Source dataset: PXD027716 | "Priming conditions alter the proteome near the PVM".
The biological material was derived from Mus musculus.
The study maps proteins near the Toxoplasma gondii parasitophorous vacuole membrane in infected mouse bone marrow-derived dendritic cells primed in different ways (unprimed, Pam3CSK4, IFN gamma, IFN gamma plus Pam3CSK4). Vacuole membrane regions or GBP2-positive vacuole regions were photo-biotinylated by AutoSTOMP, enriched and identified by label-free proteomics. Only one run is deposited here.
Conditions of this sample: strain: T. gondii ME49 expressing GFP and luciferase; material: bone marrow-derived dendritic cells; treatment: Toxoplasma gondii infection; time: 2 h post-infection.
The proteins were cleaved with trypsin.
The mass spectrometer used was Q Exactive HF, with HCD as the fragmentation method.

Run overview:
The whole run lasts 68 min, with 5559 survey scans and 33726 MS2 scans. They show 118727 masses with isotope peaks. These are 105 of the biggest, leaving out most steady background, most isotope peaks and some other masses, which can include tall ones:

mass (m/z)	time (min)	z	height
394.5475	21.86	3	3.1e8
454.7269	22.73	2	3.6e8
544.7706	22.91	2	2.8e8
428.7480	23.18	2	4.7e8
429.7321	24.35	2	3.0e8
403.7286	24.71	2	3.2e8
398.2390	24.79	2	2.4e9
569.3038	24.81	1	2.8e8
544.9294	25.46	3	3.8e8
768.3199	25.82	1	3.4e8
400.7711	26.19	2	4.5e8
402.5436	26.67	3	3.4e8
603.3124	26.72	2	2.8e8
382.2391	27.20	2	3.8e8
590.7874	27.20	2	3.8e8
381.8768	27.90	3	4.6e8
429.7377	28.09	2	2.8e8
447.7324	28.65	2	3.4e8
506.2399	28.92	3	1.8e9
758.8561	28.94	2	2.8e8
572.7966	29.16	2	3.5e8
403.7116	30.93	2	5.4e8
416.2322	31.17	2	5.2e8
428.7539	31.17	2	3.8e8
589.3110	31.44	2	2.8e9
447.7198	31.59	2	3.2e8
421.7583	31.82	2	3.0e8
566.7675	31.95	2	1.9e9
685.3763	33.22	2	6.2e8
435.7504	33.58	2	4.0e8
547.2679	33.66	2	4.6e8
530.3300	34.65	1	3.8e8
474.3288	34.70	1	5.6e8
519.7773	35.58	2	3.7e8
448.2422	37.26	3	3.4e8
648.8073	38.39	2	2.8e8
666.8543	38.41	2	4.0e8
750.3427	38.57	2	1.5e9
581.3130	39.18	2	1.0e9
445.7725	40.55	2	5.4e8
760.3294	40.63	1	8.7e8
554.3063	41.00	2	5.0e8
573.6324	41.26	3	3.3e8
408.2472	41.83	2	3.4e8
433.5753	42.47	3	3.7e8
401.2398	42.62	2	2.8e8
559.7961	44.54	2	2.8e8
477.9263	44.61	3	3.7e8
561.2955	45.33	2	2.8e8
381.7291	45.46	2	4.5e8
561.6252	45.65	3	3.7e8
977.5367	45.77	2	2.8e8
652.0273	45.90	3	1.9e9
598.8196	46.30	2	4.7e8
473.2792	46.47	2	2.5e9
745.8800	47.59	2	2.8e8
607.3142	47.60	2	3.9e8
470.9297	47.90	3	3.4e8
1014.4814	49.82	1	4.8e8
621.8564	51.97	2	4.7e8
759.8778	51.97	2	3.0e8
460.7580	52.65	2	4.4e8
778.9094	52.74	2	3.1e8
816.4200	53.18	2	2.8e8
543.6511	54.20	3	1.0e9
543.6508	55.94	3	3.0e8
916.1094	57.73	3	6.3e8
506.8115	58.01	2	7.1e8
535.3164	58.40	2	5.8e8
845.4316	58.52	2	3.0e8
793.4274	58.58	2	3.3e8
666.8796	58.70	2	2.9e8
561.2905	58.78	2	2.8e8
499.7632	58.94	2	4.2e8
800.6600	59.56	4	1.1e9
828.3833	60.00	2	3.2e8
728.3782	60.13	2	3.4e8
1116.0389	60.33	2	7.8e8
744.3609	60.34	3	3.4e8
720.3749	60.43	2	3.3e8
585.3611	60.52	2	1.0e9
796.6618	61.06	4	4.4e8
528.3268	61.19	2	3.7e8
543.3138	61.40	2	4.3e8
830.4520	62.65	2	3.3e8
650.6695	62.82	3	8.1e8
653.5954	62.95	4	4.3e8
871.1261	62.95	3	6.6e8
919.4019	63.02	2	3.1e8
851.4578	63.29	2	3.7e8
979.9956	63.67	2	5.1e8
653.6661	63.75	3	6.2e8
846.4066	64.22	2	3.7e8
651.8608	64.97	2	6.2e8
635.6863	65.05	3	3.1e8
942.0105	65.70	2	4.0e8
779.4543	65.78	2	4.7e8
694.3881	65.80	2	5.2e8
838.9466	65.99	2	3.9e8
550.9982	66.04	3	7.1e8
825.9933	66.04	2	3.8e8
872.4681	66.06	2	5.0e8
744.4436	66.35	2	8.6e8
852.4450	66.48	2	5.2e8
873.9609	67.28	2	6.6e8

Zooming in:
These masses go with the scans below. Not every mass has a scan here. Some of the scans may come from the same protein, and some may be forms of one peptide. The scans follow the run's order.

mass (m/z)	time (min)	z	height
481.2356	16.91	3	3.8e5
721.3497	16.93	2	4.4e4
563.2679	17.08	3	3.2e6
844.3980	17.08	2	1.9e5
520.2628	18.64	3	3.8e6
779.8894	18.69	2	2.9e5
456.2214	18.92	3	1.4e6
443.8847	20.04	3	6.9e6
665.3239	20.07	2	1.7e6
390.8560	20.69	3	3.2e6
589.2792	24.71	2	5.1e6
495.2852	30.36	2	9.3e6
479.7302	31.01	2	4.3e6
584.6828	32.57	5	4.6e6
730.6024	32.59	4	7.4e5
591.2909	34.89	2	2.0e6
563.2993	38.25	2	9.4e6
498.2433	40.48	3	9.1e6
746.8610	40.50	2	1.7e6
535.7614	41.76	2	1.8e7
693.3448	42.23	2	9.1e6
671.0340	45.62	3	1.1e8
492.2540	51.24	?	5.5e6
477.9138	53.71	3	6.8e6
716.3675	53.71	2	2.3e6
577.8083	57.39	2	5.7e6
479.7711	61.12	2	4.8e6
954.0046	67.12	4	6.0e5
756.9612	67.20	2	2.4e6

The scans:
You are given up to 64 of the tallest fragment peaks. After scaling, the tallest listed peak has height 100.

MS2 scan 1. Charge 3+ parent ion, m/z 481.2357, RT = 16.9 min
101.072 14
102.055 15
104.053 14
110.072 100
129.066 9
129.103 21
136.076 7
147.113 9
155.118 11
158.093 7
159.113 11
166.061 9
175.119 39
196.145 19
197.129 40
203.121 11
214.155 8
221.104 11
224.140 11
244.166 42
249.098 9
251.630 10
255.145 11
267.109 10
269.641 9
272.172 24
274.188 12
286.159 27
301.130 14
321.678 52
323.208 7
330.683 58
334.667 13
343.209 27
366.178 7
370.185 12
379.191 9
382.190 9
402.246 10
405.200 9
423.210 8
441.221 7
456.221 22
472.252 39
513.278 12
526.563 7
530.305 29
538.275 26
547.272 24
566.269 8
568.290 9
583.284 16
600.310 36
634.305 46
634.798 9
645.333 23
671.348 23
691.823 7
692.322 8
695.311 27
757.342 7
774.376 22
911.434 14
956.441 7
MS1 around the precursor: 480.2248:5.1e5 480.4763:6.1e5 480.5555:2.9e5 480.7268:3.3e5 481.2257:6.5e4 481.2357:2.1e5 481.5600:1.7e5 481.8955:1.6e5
Candidate sequences:
  VEHSQNLSSSEPK	confident, 99%
From: Ral GTPase-activating protein subunit alpha-2 (Ralgapa2, A3KGS3)
Annotated peaks: 110.072 -> imm(H), 634.305 -> y6+, 244.166 -> y2+, 695.311 -> b6+, 547.272 -> y5+, 129.103 -> y1-H2O+, 102.055 -> imm(E), 101.072 -> imm(Q), 405.200 -> y11+++, 147.113 -> y1+, 366.178 -> b3+
Probable co-eluting peptide: QLVMNHM[+15.9949]HHEDQQVR [z=4] - 175.119 -> y1+, 274.188 -> y2+, 402.246 -> y3+, 530.305 -> y4+, 645.333 -> y5+, 774.376 -> y6+, 911.434 -> y7+

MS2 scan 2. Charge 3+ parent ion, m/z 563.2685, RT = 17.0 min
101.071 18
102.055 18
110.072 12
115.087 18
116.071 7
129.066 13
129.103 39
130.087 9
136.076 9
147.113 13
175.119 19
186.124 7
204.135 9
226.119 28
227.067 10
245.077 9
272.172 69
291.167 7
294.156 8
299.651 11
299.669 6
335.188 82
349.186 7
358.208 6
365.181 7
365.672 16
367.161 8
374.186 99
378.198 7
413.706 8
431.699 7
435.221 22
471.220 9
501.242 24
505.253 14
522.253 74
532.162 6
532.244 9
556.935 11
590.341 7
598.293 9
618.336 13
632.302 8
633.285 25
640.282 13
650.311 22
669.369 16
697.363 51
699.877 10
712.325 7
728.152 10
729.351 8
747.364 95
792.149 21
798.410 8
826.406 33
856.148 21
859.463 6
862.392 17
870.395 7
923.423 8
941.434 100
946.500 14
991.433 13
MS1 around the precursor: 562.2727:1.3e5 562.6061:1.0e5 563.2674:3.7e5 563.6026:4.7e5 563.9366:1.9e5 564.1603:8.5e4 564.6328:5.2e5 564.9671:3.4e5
Candidate sequences:
  AGSREPVEDPQSGSSGK	confident, 99%
From: Leucine-rich repeat flightless-interacting protein 1 (Lrrfip1, Q3UZ39)
Annotated peaks: 941.434 -> b9+, 374.186 -> y8++, 747.364 -> y8+, 522.253 -> y6+, 697.363 -> b7+, 129.103 -> y1-H2O+, 826.406 -> b8+, 226.119 -> internal-PQ, 633.285 -> y7-NH3+, 501.242 -> b5+, 435.221 -> y5+, 650.311 -> y7+, 101.071 -> a2+, 102.055 -> imm(E), 862.392 -> y9+, 669.369 -> a7+, 365.672 -> y8-NH3++, 991.433 -> y10+, 129.066 -> b2+, 147.113 -> y1+, 299.651 -> b6++, 227.067 -> internal-ED-H2O, 204.135 -> y2+, 130.087 -> y1-NH3+, 471.220 -> b9++, 245.077 -> internal-ED, 598.293 -> b6+, 413.706 -> b8++, 729.351 -> y8-H2O+, 632.302 -> y7-H2O+, 798.410 -> a8+, 923.423 -> b9-H2O+, 431.699 -> y9++, 378.198 -> y4+, 186.124 -> y2-H2O+, 365.181 -> y8-H2O++, 349.186 -> b7++, 291.167 -> y3+

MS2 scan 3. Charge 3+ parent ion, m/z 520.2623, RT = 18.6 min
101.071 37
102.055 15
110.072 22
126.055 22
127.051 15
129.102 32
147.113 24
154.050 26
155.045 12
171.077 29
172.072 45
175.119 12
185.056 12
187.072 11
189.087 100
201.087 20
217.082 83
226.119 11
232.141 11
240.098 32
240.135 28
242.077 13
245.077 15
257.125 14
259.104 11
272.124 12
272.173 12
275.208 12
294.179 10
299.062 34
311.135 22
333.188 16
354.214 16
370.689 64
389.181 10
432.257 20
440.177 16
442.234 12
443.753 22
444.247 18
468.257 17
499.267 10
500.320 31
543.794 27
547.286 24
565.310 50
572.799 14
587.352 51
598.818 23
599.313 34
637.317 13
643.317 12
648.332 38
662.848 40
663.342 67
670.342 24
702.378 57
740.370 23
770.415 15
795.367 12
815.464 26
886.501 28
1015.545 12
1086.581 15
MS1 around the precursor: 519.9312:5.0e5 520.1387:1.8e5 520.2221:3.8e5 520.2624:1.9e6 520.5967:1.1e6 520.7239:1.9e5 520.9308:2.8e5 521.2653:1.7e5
Candidate sequences:
  SEQQAEALDSPQKK	confident, 99%
From: Leucine-rich repeat flightless-interacting protein 1 (Lrrfip1, Q3UZ39)
Annotated peaks: 189.087 -> a2+, 217.082 -> b2+, 663.342 -> y12-NH3++, 702.378 -> y6+, 587.352 -> y5+, 662.848 -> y12-H2O++, 101.071 -> imm(Q), 599.313 -> y11-NH3++, 129.102 -> y1-H2O+, 500.320 -> y4+, 886.501 -> y8+, 543.794 -> y10++, 815.464 -> y7+, 147.113 -> y1+, 598.818 -> y11-H2O++, 443.753 -> y8++, 201.087 -> internal-AE, 354.214 -> internal-PQK, 102.055 -> imm(E), 1086.581 -> y10+, 257.125 -> internal-QQ, 1015.545 -> y9+, 275.208 -> y2+, 272.124 -> internal-AEA, 226.119 -> internal-PQ, 499.267 -> y9-H2O++, 294.179 -> y5++
Probable co-eluting peptide: DEM[+15.9949]TDVTGR [z=2] - 175.119 -> y1+, 232.141 -> y2+, 245.077 -> b2+, 333.188 -> y3+, 432.257 -> y4+, 547.286 -> y5+, 648.332 -> y6+, 795.367 -> y7+

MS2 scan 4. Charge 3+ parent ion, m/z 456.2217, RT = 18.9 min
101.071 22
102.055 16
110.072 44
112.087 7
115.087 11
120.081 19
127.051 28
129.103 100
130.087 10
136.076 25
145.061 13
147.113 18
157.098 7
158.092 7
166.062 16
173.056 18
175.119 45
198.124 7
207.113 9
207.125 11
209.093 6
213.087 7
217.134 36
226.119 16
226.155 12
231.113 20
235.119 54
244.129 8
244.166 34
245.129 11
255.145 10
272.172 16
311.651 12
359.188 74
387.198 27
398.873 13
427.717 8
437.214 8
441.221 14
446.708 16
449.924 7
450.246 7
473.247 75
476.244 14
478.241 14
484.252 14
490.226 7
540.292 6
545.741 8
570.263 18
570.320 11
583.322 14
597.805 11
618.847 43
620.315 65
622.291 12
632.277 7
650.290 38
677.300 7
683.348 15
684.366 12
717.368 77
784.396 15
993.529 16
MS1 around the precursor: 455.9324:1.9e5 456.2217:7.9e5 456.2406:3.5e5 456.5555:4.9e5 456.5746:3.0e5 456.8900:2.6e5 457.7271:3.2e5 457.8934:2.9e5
Candidate sequences:
  GDDKPHPFSNPR	confident, 99%
From: HEAT repeat-containing protein 5A (Heatr5a, Q5PRF0)
Annotated peaks: 717.368 -> y6+, 473.247 -> y4+, 359.188 -> y6++, 620.315 -> y5+, 235.119 -> internal-PH, 175.119 -> y1+, 110.072 -> imm(H), 650.290 -> b6+, 217.134 -> internal-PF-CO, 120.081 -> imm(F), 173.056 -> b2+, 272.172 -> y2+, 478.241 -> internal-DKPH, 476.244 -> y8++, 145.061 -> a2+, 398.873 -> y10+++, 622.291 -> a6+, 226.155 -> internal-KP, 245.129 -> internal-PF, 597.805 -> y10++, 207.125 -> internal-PH-CO, 255.145 -> y2-NH3+, 244.129 -> internal-DK, 427.717 -> y7++, 437.214 -> y11+++, 112.087 -> imm(R-NH3), 158.092 -> y1-NH3+, 632.277 -> b6-H2O+, 540.292 -> y9++
Probable co-eluting peptide: RTEPVTLEHER [z=3] - 387.198 -> b3+, 441.221 -> y3+, 484.252 -> b4+, 570.263 -> y4+, 583.322 -> b5+, 683.348 -> y5+, 684.366 -> b6+, 784.396 -> y6+

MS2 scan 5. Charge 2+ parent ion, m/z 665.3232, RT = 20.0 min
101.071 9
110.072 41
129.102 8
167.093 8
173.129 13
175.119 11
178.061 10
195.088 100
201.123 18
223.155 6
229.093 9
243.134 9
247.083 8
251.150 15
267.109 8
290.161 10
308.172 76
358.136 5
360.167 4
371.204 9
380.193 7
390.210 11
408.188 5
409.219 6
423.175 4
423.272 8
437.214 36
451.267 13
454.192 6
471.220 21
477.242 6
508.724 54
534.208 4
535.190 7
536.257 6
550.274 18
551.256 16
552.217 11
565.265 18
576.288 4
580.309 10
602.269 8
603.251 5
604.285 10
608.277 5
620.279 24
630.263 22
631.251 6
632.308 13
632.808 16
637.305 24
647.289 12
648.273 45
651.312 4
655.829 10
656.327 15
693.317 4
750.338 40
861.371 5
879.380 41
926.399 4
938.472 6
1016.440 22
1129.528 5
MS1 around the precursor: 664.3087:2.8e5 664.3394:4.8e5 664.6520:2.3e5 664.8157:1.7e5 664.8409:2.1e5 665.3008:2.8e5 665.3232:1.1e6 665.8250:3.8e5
Candidate sequences:
  SLLHEGSESTNR	confident, 99%
From: Phosphatidylinositol 3,4,5-trisphosphate 5-phosphatase 1 (Inpp5d, Q9ES52)
Annotated peaks: 508.724 -> y9++, 110.072 -> imm(H), 879.380 -> y8+, 750.338 -> y7+, 437.214 -> internal-LHEG, 1016.440 -> y9+, 201.123 -> b2+, 565.265 -> y10++, 451.267 -> b4+, 173.129 -> a2+, 390.210 -> y3+, 175.119 -> y1+, 580.309 -> b5+, 423.272 -> a4+, 380.193 -> internal-LHE, 477.242 -> y4+, 861.371 -> y8-H2O+, 1129.528 -> y10+, 693.317 -> y6+

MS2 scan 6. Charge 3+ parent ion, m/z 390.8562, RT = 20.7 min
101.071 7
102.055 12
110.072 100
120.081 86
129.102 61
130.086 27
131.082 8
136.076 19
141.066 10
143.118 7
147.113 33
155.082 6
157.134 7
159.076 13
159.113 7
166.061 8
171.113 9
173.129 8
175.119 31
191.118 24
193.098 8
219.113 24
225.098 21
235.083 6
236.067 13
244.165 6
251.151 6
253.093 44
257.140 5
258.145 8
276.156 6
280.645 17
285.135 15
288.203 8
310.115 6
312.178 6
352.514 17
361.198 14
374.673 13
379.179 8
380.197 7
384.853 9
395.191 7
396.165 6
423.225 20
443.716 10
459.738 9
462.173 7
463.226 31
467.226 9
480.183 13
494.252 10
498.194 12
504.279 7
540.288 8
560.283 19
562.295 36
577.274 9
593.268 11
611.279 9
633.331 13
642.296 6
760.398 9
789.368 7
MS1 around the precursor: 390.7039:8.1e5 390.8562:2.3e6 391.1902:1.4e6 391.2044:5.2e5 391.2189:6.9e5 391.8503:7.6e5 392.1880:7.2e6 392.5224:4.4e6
Candidate sequences:
  DHGTSIHFEK	confident, 99%
From: Early activation antigen CD69 (Cd69, P37217)
Annotated peaks: 110.072 -> imm(H), 120.081 -> imm(F), 129.102 -> y1-H2O+, 253.093 -> b2+, 147.113 -> y1+, 130.086 -> y1-NH3+, 225.098 -> a2+, 423.225 -> y3+, 560.283 -> y4+, 280.645 -> y4++, 352.514 -> y9+++, 285.135 -> internal-HF, 374.673 -> b7++, 159.076 -> internal-GT, 480.183 -> b5-H2O+, 498.194 -> b5+, 102.055 -> imm(E), 593.268 -> b6-H2O+, 141.066 -> internal-GT-H2O, 760.398 -> y6+, 611.279 -> b6+, 384.853 -> precursor-H2O+++, 459.738 -> y8++, 258.145 -> y2-H2O+, 131.082 -> internal-GT-CO, 276.156 -> y2+, 310.115 -> b3+, 235.083 -> b2-H2O+, 251.151 -> internal-IH, 257.140 -> internal-HF-CO

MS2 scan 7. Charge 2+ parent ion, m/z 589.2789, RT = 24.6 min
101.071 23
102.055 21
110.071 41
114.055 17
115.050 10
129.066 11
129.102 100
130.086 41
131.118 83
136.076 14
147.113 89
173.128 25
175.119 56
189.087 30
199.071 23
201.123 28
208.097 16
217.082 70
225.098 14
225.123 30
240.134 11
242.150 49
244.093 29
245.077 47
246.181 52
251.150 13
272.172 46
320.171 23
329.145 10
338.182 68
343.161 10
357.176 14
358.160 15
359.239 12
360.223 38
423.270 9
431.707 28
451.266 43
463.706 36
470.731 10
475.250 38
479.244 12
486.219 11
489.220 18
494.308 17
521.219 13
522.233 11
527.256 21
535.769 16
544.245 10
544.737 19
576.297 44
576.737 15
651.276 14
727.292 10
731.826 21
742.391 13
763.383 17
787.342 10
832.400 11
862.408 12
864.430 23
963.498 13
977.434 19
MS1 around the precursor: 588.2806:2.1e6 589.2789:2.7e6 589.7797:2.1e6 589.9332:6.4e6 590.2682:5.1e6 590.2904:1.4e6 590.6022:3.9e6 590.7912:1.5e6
Candidate sequences:
  ISHIC[+47.9847]TDNVK	probable, 90%
From: Phosphatidylinositol 3,4,5-trisphosphate 5-phosphatase 1 (Inpp5d, Q9ES52)
Annotated peaks: 129.102 -> y1-H2O+, 147.113 -> y1+, 338.182 -> b3+, 246.181 -> y2+, 576.297 -> y5+, 451.266 -> b4+, 130.086 -> y1-NH3+, 110.071 -> imm(H), 475.250 -> y4+, 360.223 -> y3+, 201.123 -> b2+, 173.128 -> a2+, 320.171 -> b3-H2O+, 977.434 -> y8+, 489.220 -> y8++, 727.292 -> y6+, 329.145 -> internal-DNV, 423.270 -> a4+

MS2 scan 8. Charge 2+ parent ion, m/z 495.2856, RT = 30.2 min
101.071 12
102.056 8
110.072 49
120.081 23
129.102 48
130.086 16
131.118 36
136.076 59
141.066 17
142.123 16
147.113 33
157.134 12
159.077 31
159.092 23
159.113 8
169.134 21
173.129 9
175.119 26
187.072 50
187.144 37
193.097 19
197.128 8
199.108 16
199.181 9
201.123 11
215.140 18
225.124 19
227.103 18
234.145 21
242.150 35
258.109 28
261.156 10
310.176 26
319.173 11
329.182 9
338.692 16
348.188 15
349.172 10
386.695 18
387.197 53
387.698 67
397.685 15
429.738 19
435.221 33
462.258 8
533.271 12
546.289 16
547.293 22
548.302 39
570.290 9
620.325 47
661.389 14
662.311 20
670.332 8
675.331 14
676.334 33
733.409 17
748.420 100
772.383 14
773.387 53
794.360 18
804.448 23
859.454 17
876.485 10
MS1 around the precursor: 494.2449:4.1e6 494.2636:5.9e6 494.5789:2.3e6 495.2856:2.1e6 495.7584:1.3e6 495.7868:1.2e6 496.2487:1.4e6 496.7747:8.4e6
Candidate sequences:
  IQSILSSGGK	confident, 99%
From: Ganglioside GM2 activator (Gm2a, Q60648)
Annotated peaks: 748.420 -> y8+, 129.102 -> y1-H2O+, 548.302 -> y6+, 242.150 -> b2+, 435.221 -> y5+, 147.113 -> y1+, 429.738 -> y9-H2O++, 225.124 -> b2-NH3+, 859.454 -> y9-NH3+, 130.086 -> y1-NH3+, 348.188 -> y4+, 661.389 -> y7+, 101.071 -> imm(Q), 876.485 -> y9+, 261.156 -> y3+, 329.182 -> b3+
Probable co-eluting peptide: GEALSALDSK [z=2] - 187.072 -> b2+, 234.145 -> y2+, 258.109 -> b3+, 349.172 -> y3+, 462.258 -> y4+, 620.325 -> y6+, 733.409 -> y7+, 804.448 -> y8+

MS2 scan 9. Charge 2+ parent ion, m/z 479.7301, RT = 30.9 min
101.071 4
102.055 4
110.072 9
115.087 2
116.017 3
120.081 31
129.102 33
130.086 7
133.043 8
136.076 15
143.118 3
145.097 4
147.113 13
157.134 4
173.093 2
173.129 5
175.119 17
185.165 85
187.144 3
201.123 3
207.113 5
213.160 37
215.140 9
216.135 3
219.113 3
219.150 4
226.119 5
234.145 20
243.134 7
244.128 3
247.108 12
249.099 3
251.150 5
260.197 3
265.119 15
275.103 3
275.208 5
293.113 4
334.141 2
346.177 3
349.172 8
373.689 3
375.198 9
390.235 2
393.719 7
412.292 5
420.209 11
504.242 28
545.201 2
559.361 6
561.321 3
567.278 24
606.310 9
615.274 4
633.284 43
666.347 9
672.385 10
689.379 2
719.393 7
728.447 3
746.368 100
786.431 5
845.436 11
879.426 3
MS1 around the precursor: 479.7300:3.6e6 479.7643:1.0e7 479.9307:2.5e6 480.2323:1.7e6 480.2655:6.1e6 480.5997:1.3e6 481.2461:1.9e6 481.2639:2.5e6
Candidate sequences:
  EYVFADSK	confident, 99%
From: Phosphatidylinositol 3,4,5-trisphosphate 5-phosphatase 1 (Inpp5d, Q9ES52)
Annotated peaks: 129.102 -> y1-H2O+, 120.081 -> imm(F), 567.278 -> y5+, 234.145 -> y2+, 265.119 -> a2+, 136.076 -> imm(Y), 147.113 -> y1+, 420.209 -> y4+, 666.347 -> y6+, 349.172 -> y3+, 130.086 -> y1-NH3+, 102.055 -> a1+, 293.113 -> b2+, 216.135 -> y2-H2O+, 275.103 -> b2-H2O+, 334.141 -> internal-FAD
Probable co-eluting peptide: LVIEEAER [z=2] - 175.119 -> y1+, 213.160 -> b2+, 375.198 -> y3+, 504.242 -> y4+, 633.284 -> y5+, 746.368 -> y6+, 845.436 -> y7+

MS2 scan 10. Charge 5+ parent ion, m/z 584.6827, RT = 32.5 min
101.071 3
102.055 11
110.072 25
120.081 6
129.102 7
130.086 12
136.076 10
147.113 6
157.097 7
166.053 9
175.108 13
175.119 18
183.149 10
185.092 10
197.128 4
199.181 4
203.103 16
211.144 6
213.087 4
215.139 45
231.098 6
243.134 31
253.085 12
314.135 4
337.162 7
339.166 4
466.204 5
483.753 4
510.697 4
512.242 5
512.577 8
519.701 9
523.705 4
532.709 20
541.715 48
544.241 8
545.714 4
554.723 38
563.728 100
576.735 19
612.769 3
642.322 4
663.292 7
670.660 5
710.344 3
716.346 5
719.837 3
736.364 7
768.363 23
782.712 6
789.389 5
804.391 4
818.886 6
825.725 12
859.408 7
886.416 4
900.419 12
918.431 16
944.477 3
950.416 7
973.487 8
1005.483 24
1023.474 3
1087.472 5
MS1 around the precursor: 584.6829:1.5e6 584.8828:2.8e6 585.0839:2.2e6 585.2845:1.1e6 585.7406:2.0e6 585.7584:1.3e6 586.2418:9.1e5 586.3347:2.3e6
Candidate sequences:
  LETTEAQHPIYTPLTHHGEM[+15.9949]TGHFR	confident, 99%
From: Phosphatidylinositol 3,4,5-trisphosphate 5-phosphatase 1 (Inpp5d, Q9ES52)
Annotated peaks: 215.139 -> a2+, 243.134 -> b2+, 110.072 -> imm(H), 1005.483 -> y17++, 768.363 -> y13++, 175.119 -> y1+, 825.725 -> y21+++, 900.419 -> y15++, 102.055 -> imm(E), 136.076 -> imm(Y), 544.241 -> y9++, 512.577 -> y13+++, 973.487 -> y17-CH4SO++, 859.408 -> y22+++, 950.416 -> y8+, 736.364 -> y13-CH4SO++, 663.292 -> y11++, 337.162 -> internal-AQH, 782.712 -> y20+++, 818.886 -> y14++, 120.081 -> imm(F), 1087.472 -> y9+, 670.660 -> y17+++, 466.204 -> internal-EAQH, 789.389 -> b14-NH3++, 512.242 -> y9-CH4SO++, 716.346 -> y18+++, 642.322 -> b11++, 886.416 -> y8-CH4SO+, 719.837 -> y12++, 1023.474 -> y9-CH4SO+, 612.769 -> y10++, 101.071 -> imm(Q)

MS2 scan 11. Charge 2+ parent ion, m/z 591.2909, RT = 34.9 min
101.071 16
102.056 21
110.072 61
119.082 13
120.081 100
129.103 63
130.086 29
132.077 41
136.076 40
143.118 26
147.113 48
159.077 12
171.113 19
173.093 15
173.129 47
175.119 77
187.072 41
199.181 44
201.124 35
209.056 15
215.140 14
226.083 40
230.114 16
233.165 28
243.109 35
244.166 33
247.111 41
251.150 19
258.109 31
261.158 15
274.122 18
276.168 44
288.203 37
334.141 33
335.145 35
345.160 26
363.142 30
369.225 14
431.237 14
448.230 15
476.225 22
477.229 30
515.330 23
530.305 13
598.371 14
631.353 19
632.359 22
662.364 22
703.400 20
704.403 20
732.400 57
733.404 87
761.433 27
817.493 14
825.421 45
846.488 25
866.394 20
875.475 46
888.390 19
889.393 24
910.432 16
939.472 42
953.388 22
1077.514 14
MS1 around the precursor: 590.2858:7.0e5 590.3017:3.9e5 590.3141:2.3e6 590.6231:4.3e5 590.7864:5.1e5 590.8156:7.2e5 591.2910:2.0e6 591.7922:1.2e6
Candidate sequences:
  NQNYM[+15.9949]NILR	confident, 99%
From: Phosphatidylinositol 3,4,5-trisphosphate 5-phosphatase 1 (Inpp5d, Q9ES52)
Annotated peaks: 175.119 -> y1+, 875.475 -> y7-CH4SO+, 825.421 -> y6+, 939.472 -> y7+, 226.083 -> b2-NH3+, 136.076 -> imm(Y), 288.203 -> y2+, 243.109 -> b2+, 761.433 -> y6-CH4SO+, 515.330 -> y4+, 662.364 -> y5+, 101.071 -> imm(Q), 598.371 -> y5-CH4SO+

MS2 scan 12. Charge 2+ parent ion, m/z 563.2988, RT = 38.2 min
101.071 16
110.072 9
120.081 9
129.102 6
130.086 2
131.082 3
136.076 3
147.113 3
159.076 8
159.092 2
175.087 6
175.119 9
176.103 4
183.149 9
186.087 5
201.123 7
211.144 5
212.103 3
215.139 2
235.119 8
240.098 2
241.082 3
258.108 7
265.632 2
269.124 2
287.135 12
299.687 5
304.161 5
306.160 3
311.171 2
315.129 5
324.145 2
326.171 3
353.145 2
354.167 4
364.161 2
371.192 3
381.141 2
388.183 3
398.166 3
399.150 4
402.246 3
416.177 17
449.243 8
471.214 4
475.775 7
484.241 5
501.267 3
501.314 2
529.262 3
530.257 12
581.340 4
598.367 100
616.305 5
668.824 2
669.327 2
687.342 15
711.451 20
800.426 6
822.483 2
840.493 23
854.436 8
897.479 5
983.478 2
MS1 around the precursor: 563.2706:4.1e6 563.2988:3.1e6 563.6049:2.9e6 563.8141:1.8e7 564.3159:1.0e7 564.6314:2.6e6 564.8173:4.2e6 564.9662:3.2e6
Candidate sequences:
  DLPLATENPR	confident, 99%
From: Phosphatidylinositol 3,4,5-trisphosphate 5-phosphatase 1 (Inpp5d, Q9ES52)
Annotated peaks: 687.342 -> y6+, 175.119 -> y1+, 449.243 -> y8++, 201.123 -> a2+, 800.426 -> y7+, 616.305 -> y5+, 897.479 -> y8+, 326.171 -> b3+, 669.327 -> y6-H2O+
Probable co-eluting peptide: TGQEIPVNLR [z=2] - 159.076 -> b2+, 287.135 -> b3+, 402.246 -> y3+, 416.177 -> b4+, 501.314 -> y4+, 529.262 -> b5+, 598.367 -> y5+, 711.451 -> y6+, 840.493 -> y7+

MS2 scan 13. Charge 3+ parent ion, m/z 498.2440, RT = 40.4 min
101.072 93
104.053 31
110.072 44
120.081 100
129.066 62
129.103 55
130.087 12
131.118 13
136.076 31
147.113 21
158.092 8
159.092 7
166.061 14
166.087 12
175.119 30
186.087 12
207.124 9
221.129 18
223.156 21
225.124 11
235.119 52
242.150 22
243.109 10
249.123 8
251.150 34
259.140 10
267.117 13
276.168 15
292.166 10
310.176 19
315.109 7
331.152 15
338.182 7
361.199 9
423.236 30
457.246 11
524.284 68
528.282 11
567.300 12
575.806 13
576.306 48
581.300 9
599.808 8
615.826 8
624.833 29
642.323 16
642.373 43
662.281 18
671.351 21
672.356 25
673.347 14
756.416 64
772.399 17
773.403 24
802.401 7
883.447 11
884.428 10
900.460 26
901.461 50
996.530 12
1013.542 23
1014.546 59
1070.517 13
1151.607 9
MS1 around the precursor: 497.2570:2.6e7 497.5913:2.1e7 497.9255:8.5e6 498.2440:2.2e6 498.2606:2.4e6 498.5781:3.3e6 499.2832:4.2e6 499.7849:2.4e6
Candidate sequences:
  MYKEEGLNAFYK	confident, 99%
From: Solute carrier family 25 member 3 (Slc25a3, Q8VEM8)
Annotated peaks: 120.081 -> imm(F), 129.103 -> y1-H2O+, 104.053 -> imm(M), 136.076 -> imm(Y), 147.113 -> y1+, 310.176 -> y2+, 642.323 -> y5+, 267.117 -> a2+, 1070.517 -> y9+, 130.087 -> y1-NH3+, 528.282 -> y4+, 457.246 -> y3+, 292.166 -> y2-H2O+, 599.808 -> y10++
Probable co-eluting peptide: GANPHLQTFTFTR [z=3] - 129.066 -> b2+, 175.119 -> y1+, 243.109 -> b3+, 276.168 -> y2+, 423.236 -> y3+, 524.284 -> y4+, 671.351 -> y5+, 772.399 -> y6+, 900.460 -> y7+, 1013.542 -> y8+

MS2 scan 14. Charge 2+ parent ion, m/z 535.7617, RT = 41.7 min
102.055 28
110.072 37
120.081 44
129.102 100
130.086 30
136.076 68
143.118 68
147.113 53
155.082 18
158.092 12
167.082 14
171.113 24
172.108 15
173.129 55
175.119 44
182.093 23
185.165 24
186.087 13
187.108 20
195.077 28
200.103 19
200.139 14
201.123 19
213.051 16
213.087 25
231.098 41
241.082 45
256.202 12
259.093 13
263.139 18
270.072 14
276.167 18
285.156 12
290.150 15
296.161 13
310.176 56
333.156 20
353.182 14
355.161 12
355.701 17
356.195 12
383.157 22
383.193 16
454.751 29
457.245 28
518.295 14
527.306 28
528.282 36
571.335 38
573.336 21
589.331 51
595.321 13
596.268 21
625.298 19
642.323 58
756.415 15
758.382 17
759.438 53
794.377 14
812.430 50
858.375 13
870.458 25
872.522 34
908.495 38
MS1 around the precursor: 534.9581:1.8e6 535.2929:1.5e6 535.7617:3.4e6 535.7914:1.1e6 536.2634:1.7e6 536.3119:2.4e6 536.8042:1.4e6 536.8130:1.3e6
Compared with scan 13, the neutral mass is about 422.20 Da lighter. Shared peaks include that scan's y1+, y2+, y3+, y4+ and y5+.
Candidate sequences:
  EEGLNAFYK	confident, 99%
From: Solute carrier family 25 member 3 (Slc25a3, Q8VEM8)
Annotated peaks: 129.102 -> y1-H2O+, 136.076 -> imm(Y), 642.323 -> y5+, 310.176 -> y2+, 147.113 -> y1+, 812.430 -> y7+, 241.082 -> b2-H2O+, 120.081 -> imm(F), 231.098 -> a2+, 528.282 -> y4+, 130.086 -> y1-NH3+, 457.245 -> y3+, 102.055 -> a1+, 596.268 -> b6-H2O+, 333.156 -> internal-NAF, 625.298 -> y5-NH3+, 259.093 -> b2+, 356.195 -> internal-GLNA, 285.156 -> internal-GLN
Probable co-eluting peptide: QAIGIALETR [z=2] - 175.119 -> y1+, 200.103 -> b2+, 276.167 -> y2+, 518.295 -> y4+, 589.331 -> y5+, 759.438 -> y7+, 872.522 -> y8+

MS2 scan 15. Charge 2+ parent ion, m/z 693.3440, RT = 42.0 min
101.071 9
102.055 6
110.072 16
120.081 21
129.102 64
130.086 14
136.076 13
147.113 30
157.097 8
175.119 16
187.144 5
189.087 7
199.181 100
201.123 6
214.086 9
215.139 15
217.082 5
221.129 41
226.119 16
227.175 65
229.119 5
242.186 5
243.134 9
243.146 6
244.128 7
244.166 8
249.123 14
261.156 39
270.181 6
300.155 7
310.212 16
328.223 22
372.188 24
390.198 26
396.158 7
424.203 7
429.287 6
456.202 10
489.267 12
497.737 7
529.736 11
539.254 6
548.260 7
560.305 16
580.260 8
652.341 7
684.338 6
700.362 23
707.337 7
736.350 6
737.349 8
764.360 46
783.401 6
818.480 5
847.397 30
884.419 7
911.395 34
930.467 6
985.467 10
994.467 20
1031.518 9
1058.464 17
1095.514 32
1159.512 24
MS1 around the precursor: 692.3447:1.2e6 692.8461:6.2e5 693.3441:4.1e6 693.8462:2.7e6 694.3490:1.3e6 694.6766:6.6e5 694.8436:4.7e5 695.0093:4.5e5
Candidate sequences:
  LLTFM[+15.9949]GM[+15.9949]AVENK	confident, 99%
From: Eukaryotic translation initiation factor 3 subunit M (Eif3m, Q99JX4)
Annotated peaks: 199.181 -> a2+, 227.175 -> b2+, 129.102 -> y1-H2O+, 764.360 -> y7+, 221.129 -> internal-TF-CO, 261.156 -> y2+, 911.395 -> y8+, 1095.514 -> y10-CH4SO+, 847.397 -> y8-CH4SO+, 147.113 -> y1+, 390.198 -> y3+, 372.188 -> y3-H2O+, 1159.512 -> y10+, 700.362 -> y7-CH4SO+, 328.223 -> b3+, 120.081 -> imm(F), 994.467 -> y9-CH4SO+, 1058.464 -> y9+, 310.212 -> b3-H2O+, 560.305 -> y5+, 215.139 -> internal-LT, 249.123 -> internal-TF, 130.086 -> y1-NH3+, 489.267 -> y4+, 529.736 -> y9++, 456.202 -> y8++, 580.260 -> y10++, 707.337 -> y6+, 424.203 -> y8-CH4SO++, 396.158 -> internal-TFM[+15.9949], 244.128 -> y2-NH3+, 300.155 -> internal-AVE, 548.260 -> y10-CH4SO++, 497.737 -> y9-CH4SO++, 684.338 -> precursor-H2O++, 102.055 -> imm(E), 201.123 -> internal-VE-CO, 243.146 -> y2-H2O+, 229.119 -> internal-VE, 187.144 -> internal-LT-CO

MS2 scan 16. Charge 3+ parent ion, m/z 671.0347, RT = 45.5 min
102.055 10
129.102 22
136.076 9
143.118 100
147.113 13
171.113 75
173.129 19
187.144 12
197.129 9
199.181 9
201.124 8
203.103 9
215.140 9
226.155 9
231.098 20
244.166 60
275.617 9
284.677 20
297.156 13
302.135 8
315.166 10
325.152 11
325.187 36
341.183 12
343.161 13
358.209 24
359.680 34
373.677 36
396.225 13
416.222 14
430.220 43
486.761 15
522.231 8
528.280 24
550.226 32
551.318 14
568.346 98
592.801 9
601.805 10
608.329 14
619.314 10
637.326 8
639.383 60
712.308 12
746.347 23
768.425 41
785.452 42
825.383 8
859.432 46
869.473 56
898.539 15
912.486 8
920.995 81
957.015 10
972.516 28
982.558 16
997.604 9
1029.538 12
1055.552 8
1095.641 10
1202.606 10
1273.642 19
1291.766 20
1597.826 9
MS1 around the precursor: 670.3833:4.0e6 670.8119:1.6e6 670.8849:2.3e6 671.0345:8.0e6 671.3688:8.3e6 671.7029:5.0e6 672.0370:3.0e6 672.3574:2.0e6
Candidate sequences: none found

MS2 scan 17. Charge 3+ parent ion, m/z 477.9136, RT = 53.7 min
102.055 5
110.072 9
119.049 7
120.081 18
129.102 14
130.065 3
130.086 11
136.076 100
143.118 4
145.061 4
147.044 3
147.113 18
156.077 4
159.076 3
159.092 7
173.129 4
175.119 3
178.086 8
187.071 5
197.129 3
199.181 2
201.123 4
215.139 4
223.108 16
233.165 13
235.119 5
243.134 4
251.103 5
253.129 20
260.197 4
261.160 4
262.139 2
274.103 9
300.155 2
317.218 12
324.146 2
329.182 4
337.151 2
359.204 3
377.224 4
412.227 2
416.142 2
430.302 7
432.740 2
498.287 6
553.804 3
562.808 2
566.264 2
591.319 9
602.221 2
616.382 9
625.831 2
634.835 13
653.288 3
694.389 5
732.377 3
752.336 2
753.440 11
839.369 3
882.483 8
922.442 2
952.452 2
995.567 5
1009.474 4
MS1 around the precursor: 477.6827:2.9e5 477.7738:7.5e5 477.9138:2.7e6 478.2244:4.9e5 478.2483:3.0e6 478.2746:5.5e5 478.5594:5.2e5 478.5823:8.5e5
Candidate sequences:
  YSGELEHWIGLK	confident, 99%
From: Early activation antigen CD69 (Cd69, P37217)
Annotated peaks: 136.076 -> imm(Y), 147.113 -> y1+, 223.108 -> a2+, 129.102 -> y1-H2O+, 634.835 -> y11++, 317.218 -> y3+, 130.086 -> y1-NH3+, 753.440 -> y6+, 591.319 -> y10++, 274.103 -> internal-SGE, 616.382 -> y5+, 110.072 -> imm(H), 882.483 -> y7+, 159.092 -> imm(W), 430.302 -> y4+, 498.287 -> y8++, 102.055 -> imm(E), 251.103 -> b2+, 187.071 -> internal-GE, 995.567 -> y8+, 145.061 -> internal-SG, 377.224 -> y6++, 260.197 -> y2+, 243.134 -> internal-EL, 215.139 -> internal-EL-CO, 159.076 -> internal-GE-CO, 553.804 -> y9-H2O++, 625.831 -> y11-H2O++, 562.808 -> y9++, 300.155 -> internal-GEL, 432.740 -> y7-H2O++, 324.146 -> internal-HW

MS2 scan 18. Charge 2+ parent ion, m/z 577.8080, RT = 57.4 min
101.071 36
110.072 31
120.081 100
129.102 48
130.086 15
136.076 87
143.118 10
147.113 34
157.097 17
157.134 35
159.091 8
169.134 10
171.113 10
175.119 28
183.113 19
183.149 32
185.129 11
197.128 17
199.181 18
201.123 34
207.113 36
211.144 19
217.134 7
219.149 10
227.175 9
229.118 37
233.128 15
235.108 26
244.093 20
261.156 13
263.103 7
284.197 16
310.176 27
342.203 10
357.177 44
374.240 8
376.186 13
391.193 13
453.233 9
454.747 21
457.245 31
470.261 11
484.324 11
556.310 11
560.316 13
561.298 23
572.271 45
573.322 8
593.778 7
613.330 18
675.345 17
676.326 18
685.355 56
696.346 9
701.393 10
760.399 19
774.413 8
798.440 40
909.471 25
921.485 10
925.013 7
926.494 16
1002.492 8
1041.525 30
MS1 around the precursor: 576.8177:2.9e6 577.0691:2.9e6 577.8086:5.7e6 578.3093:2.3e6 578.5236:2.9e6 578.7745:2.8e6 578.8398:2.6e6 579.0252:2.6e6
Candidate sequences:
  LDQLIDFYK	confident, 99%
From: Phosphatidylinositol 3,4,5-trisphosphate 5-phosphatase 1 (Inpp5d, Q9ES52)
Annotated peaks: 120.081 -> imm(F), 136.076 -> imm(Y), 685.355 -> y5+, 129.102 -> y1-H2O+, 572.271 -> y4+, 357.177 -> b3+, 798.440 -> y6+, 229.118 -> b2+, 101.071 -> imm(Q), 147.113 -> y1+, 201.123 -> a2+, 457.245 -> y3+, 1041.525 -> y8+, 310.176 -> y2+, 235.108 -> internal-DF-CO, 909.471 -> y7-NH3+, 454.747 -> y7-H2O++, 244.093 -> internal-DQ, 199.181 -> internal-LI-CO, 926.494 -> y7+, 130.086 -> y1-NH3+, 376.186 -> internal-IDF, 470.261 -> b4+, 342.203 -> internal-LID, 227.175 -> internal-LI, 453.233 -> b4-NH3+, 263.103 -> internal-DF

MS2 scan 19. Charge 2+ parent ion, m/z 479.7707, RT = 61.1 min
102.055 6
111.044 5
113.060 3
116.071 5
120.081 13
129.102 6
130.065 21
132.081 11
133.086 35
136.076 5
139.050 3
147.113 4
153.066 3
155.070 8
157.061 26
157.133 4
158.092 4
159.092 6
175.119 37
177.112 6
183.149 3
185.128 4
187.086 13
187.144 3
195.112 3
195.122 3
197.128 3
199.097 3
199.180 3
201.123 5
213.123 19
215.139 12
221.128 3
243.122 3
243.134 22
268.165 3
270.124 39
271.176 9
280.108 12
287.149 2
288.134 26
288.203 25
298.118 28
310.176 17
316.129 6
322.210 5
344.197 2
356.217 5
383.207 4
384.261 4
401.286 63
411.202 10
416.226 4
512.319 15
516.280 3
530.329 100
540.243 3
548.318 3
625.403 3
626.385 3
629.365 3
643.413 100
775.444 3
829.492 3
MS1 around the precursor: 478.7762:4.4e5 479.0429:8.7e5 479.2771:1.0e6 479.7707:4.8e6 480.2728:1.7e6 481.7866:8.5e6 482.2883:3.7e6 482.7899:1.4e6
Candidate sequences:
  EWLELLR	confident, 99%
From: Phosphatidylinositol 3,4,5-trisphosphate 5-phosphatase 1 (Inpp5d, Q9ES52)
Annotated peaks: 643.413 -> y5+, 530.329 -> y4+, 401.286 -> y3+, 175.119 -> y1+, 298.118 -> b2-H2O+, 288.134 -> a2+, 288.203 -> y2+, 243.134 -> internal-LE, 512.319 -> y4-H2O+, 215.139 -> internal-LE-CO, 411.202 -> b3-H2O+, 271.176 -> y2-NH3+, 316.129 -> b2+, 159.092 -> imm(W), 102.055 -> a1+, 356.217 -> internal-LEL, 322.210 -> y5++, 384.261 -> y3-NH3+, 158.092 -> y1-NH3+, 626.385 -> y5-NH3+, 540.243 -> b4-H2O+, 829.492 -> y6+, 625.403 -> y5-H2O+

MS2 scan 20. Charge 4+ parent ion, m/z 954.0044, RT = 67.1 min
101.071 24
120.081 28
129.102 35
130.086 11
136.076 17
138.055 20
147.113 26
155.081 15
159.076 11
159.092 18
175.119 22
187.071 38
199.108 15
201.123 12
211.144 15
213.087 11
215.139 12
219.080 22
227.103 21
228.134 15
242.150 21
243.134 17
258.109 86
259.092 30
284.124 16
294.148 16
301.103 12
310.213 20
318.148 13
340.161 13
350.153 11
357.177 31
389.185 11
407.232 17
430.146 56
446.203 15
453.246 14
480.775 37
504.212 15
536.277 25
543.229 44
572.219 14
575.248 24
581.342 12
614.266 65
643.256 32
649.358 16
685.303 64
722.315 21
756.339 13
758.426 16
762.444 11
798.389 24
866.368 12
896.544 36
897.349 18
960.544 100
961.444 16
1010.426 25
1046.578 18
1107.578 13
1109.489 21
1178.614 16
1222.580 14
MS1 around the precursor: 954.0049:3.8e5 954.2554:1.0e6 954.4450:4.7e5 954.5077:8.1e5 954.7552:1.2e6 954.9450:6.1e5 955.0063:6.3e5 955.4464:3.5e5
Candidate sequences:
  DAAVMAFGSILEGPEPNQLKPLVIQAM[+31.9898]PTLIELM[+15.9949]K	possible, 40%
From: Importin subunit beta-1 (Kpnb1, P70168), if the peptide is right
Annotated peaks: 960.544 -> y8+, 258.109 -> b3+, 187.071 -> b2+, 480.775 -> y8++, 896.544 -> y8-CH4SO+, 129.102 -> y1-H2O+, 357.177 -> b4+, 120.081 -> imm(F), 147.113 -> y1+, 536.277 -> y4+, 101.071 -> imm(Q), 242.150 -> internal-AAV, 310.213 -> internal-PLV, 407.232 -> y3+, 649.358 -> y5+, 294.148 -> y2+, 284.124 -> internal-EGP, 453.246 -> internal-PNQL, 340.161 -> internal-PNQ, 581.342 -> internal-PNQLK, 762.444 -> y6+, 159.076 -> a2+, 350.153 -> internal-MAF, 130.086 -> y1-NH3+

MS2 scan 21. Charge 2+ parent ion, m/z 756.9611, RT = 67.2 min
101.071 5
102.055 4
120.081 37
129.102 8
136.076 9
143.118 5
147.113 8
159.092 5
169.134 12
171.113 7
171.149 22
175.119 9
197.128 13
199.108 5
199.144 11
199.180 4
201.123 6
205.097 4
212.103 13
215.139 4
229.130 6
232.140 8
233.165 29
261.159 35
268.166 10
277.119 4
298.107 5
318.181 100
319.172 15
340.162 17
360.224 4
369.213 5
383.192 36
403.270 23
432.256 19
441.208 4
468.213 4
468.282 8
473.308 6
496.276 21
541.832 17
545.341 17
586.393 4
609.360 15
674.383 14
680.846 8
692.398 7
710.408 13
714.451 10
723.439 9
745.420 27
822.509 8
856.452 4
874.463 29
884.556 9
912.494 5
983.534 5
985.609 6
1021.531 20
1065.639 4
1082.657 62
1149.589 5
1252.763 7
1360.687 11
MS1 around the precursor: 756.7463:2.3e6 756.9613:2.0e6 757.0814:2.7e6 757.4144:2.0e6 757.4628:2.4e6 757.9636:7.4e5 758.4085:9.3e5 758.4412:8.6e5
Candidate sequences:
  IFGLPTGLGALLVNK	confident, 99%
From: Molybdenum cofactor sulfurase (Mocos, Q14CH1)
Annotated peaks: 318.181 -> b3+, 1082.657 -> y11+, 120.081 -> imm(F), 261.159 -> b2+, 233.165 -> a2+, 541.832 -> y11++, 268.166 -> internal-GLP, 714.451 -> y7+, 884.556 -> y9+, 147.113 -> y1+, 129.102 -> y1-H2O+, 1252.763 -> b13+, 985.609 -> y10+, 473.308 -> y4+, 369.213 -> internal-GLPT, 360.224 -> y3+, 586.393 -> y5+, 1065.639 -> y11-NH3+
Probable co-eluting peptide: VVPVADIITPNQFEAELLSGR [z=3] - 175.119 -> y1+, 199.144 -> b2+, 232.140 -> y2+, 319.172 -> y3+, 432.256 -> y4+, 545.341 -> y5+, 674.383 -> y6+, 745.420 -> y7+, 874.463 -> y8+, 1021.531 -> y9+, 1149.589 -> y10+, 1360.687 -> y12+

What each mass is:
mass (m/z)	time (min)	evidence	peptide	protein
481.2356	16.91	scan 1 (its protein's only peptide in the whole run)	VEHSQNLSSSEPK	Ralgapa2 (rests on one peptide)
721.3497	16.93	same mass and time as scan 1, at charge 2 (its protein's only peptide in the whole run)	VEHSQNLSSSEPK	Ralgapa2 (rests on one peptide)
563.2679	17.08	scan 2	AGSREPVEDPQSGSSGK	Lrrfip1
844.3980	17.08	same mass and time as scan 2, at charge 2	AGSREPVEDPQSGSSGK	Lrrfip1
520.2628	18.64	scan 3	SEQQAEALDSPQKK	Lrrfip1
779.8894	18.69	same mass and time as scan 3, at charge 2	SEQQAEALDSPQKK	Lrrfip1
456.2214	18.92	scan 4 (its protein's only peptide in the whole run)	GDDKPHPFSNPR	Heatr5a (rests on one peptide)
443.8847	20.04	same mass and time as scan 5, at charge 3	SLLHEGSESTNR	Inpp5d
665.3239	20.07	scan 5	SLLHEGSESTNR	Inpp5d
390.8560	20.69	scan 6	DHGTSIHFEK	Cd69
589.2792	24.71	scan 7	ISHIC[+47.9847]TDNVK	Inpp5d
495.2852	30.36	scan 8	IQSILSSGGK	Gm2a
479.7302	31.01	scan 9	EYVFADSK	Inpp5d
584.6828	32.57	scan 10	LETTEAQHPIYTPLTHHGEM[+15.9949]TGHFR	Inpp5d
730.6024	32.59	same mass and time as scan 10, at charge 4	LETTEAQHPIYTPLTHHGEM[+15.9949]TGHFR	Inpp5d
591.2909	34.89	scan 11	NQNYM[+15.9949]NILR	Inpp5d
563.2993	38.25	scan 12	DLPLATENPR	Inpp5d
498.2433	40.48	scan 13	MYKEEGLNAFYK	Slc25a3
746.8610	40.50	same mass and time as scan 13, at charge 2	MYKEEGLNAFYK	Slc25a3
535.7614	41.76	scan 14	EEGLNAFYK	Slc25a3
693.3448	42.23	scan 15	LLTFM[+15.9949]GM[+15.9949]AVENK	Eif3m
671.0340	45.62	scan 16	unknown	-
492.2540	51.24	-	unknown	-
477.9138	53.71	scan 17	YSGELEHWIGLK	Cd69
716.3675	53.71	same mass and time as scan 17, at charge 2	YSGELEHWIGLK	Cd69
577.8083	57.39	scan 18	LDQLIDFYK	Inpp5d
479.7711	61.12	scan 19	EWLELLR	Inpp5d
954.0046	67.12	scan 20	DAAVMAFGSILEGPEPNQLKPLVIQAM[+31.9898]PTLIELM[+15.9949]K (only a guess)	Kpnb1, if the peptide is right
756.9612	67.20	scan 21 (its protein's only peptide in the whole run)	IFGLPTGLGALLVNK	Mocos (rests on one peptide)

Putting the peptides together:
- Scans 2 and 3: 2 peptides of Leucine-rich repeat flightless-interacting protein 1 (Lrrfip1, Q3UZ39). These scans cover residues 538-551 and 612-628 of its 729 residues.
- Scans 5, 7, 9, 10, 11, 12, 18 and 19: 8 peptides of Phosphatidylinositol 3,4,5-trisphosphate 5-phosphatase 1 (Inpp5d, Q9ES52). These scans cover residues 82-90, 145-154, 284-295, 375-382, 463-469, 505-514, 556-564 and 827-851 of its 1191 residues.
- Scans 6 and 17: 2 peptides of Early activation antigen CD69 (Cd69, P37217). These scans cover residues 22-31 and 135-146 of its 199 residues.
- Scans 13 and 14: 2 peptides of Solute carrier family 25 member 3 (Slc25a3, Q8VEM8). These scans cover residues 202-213 of its 357 residues.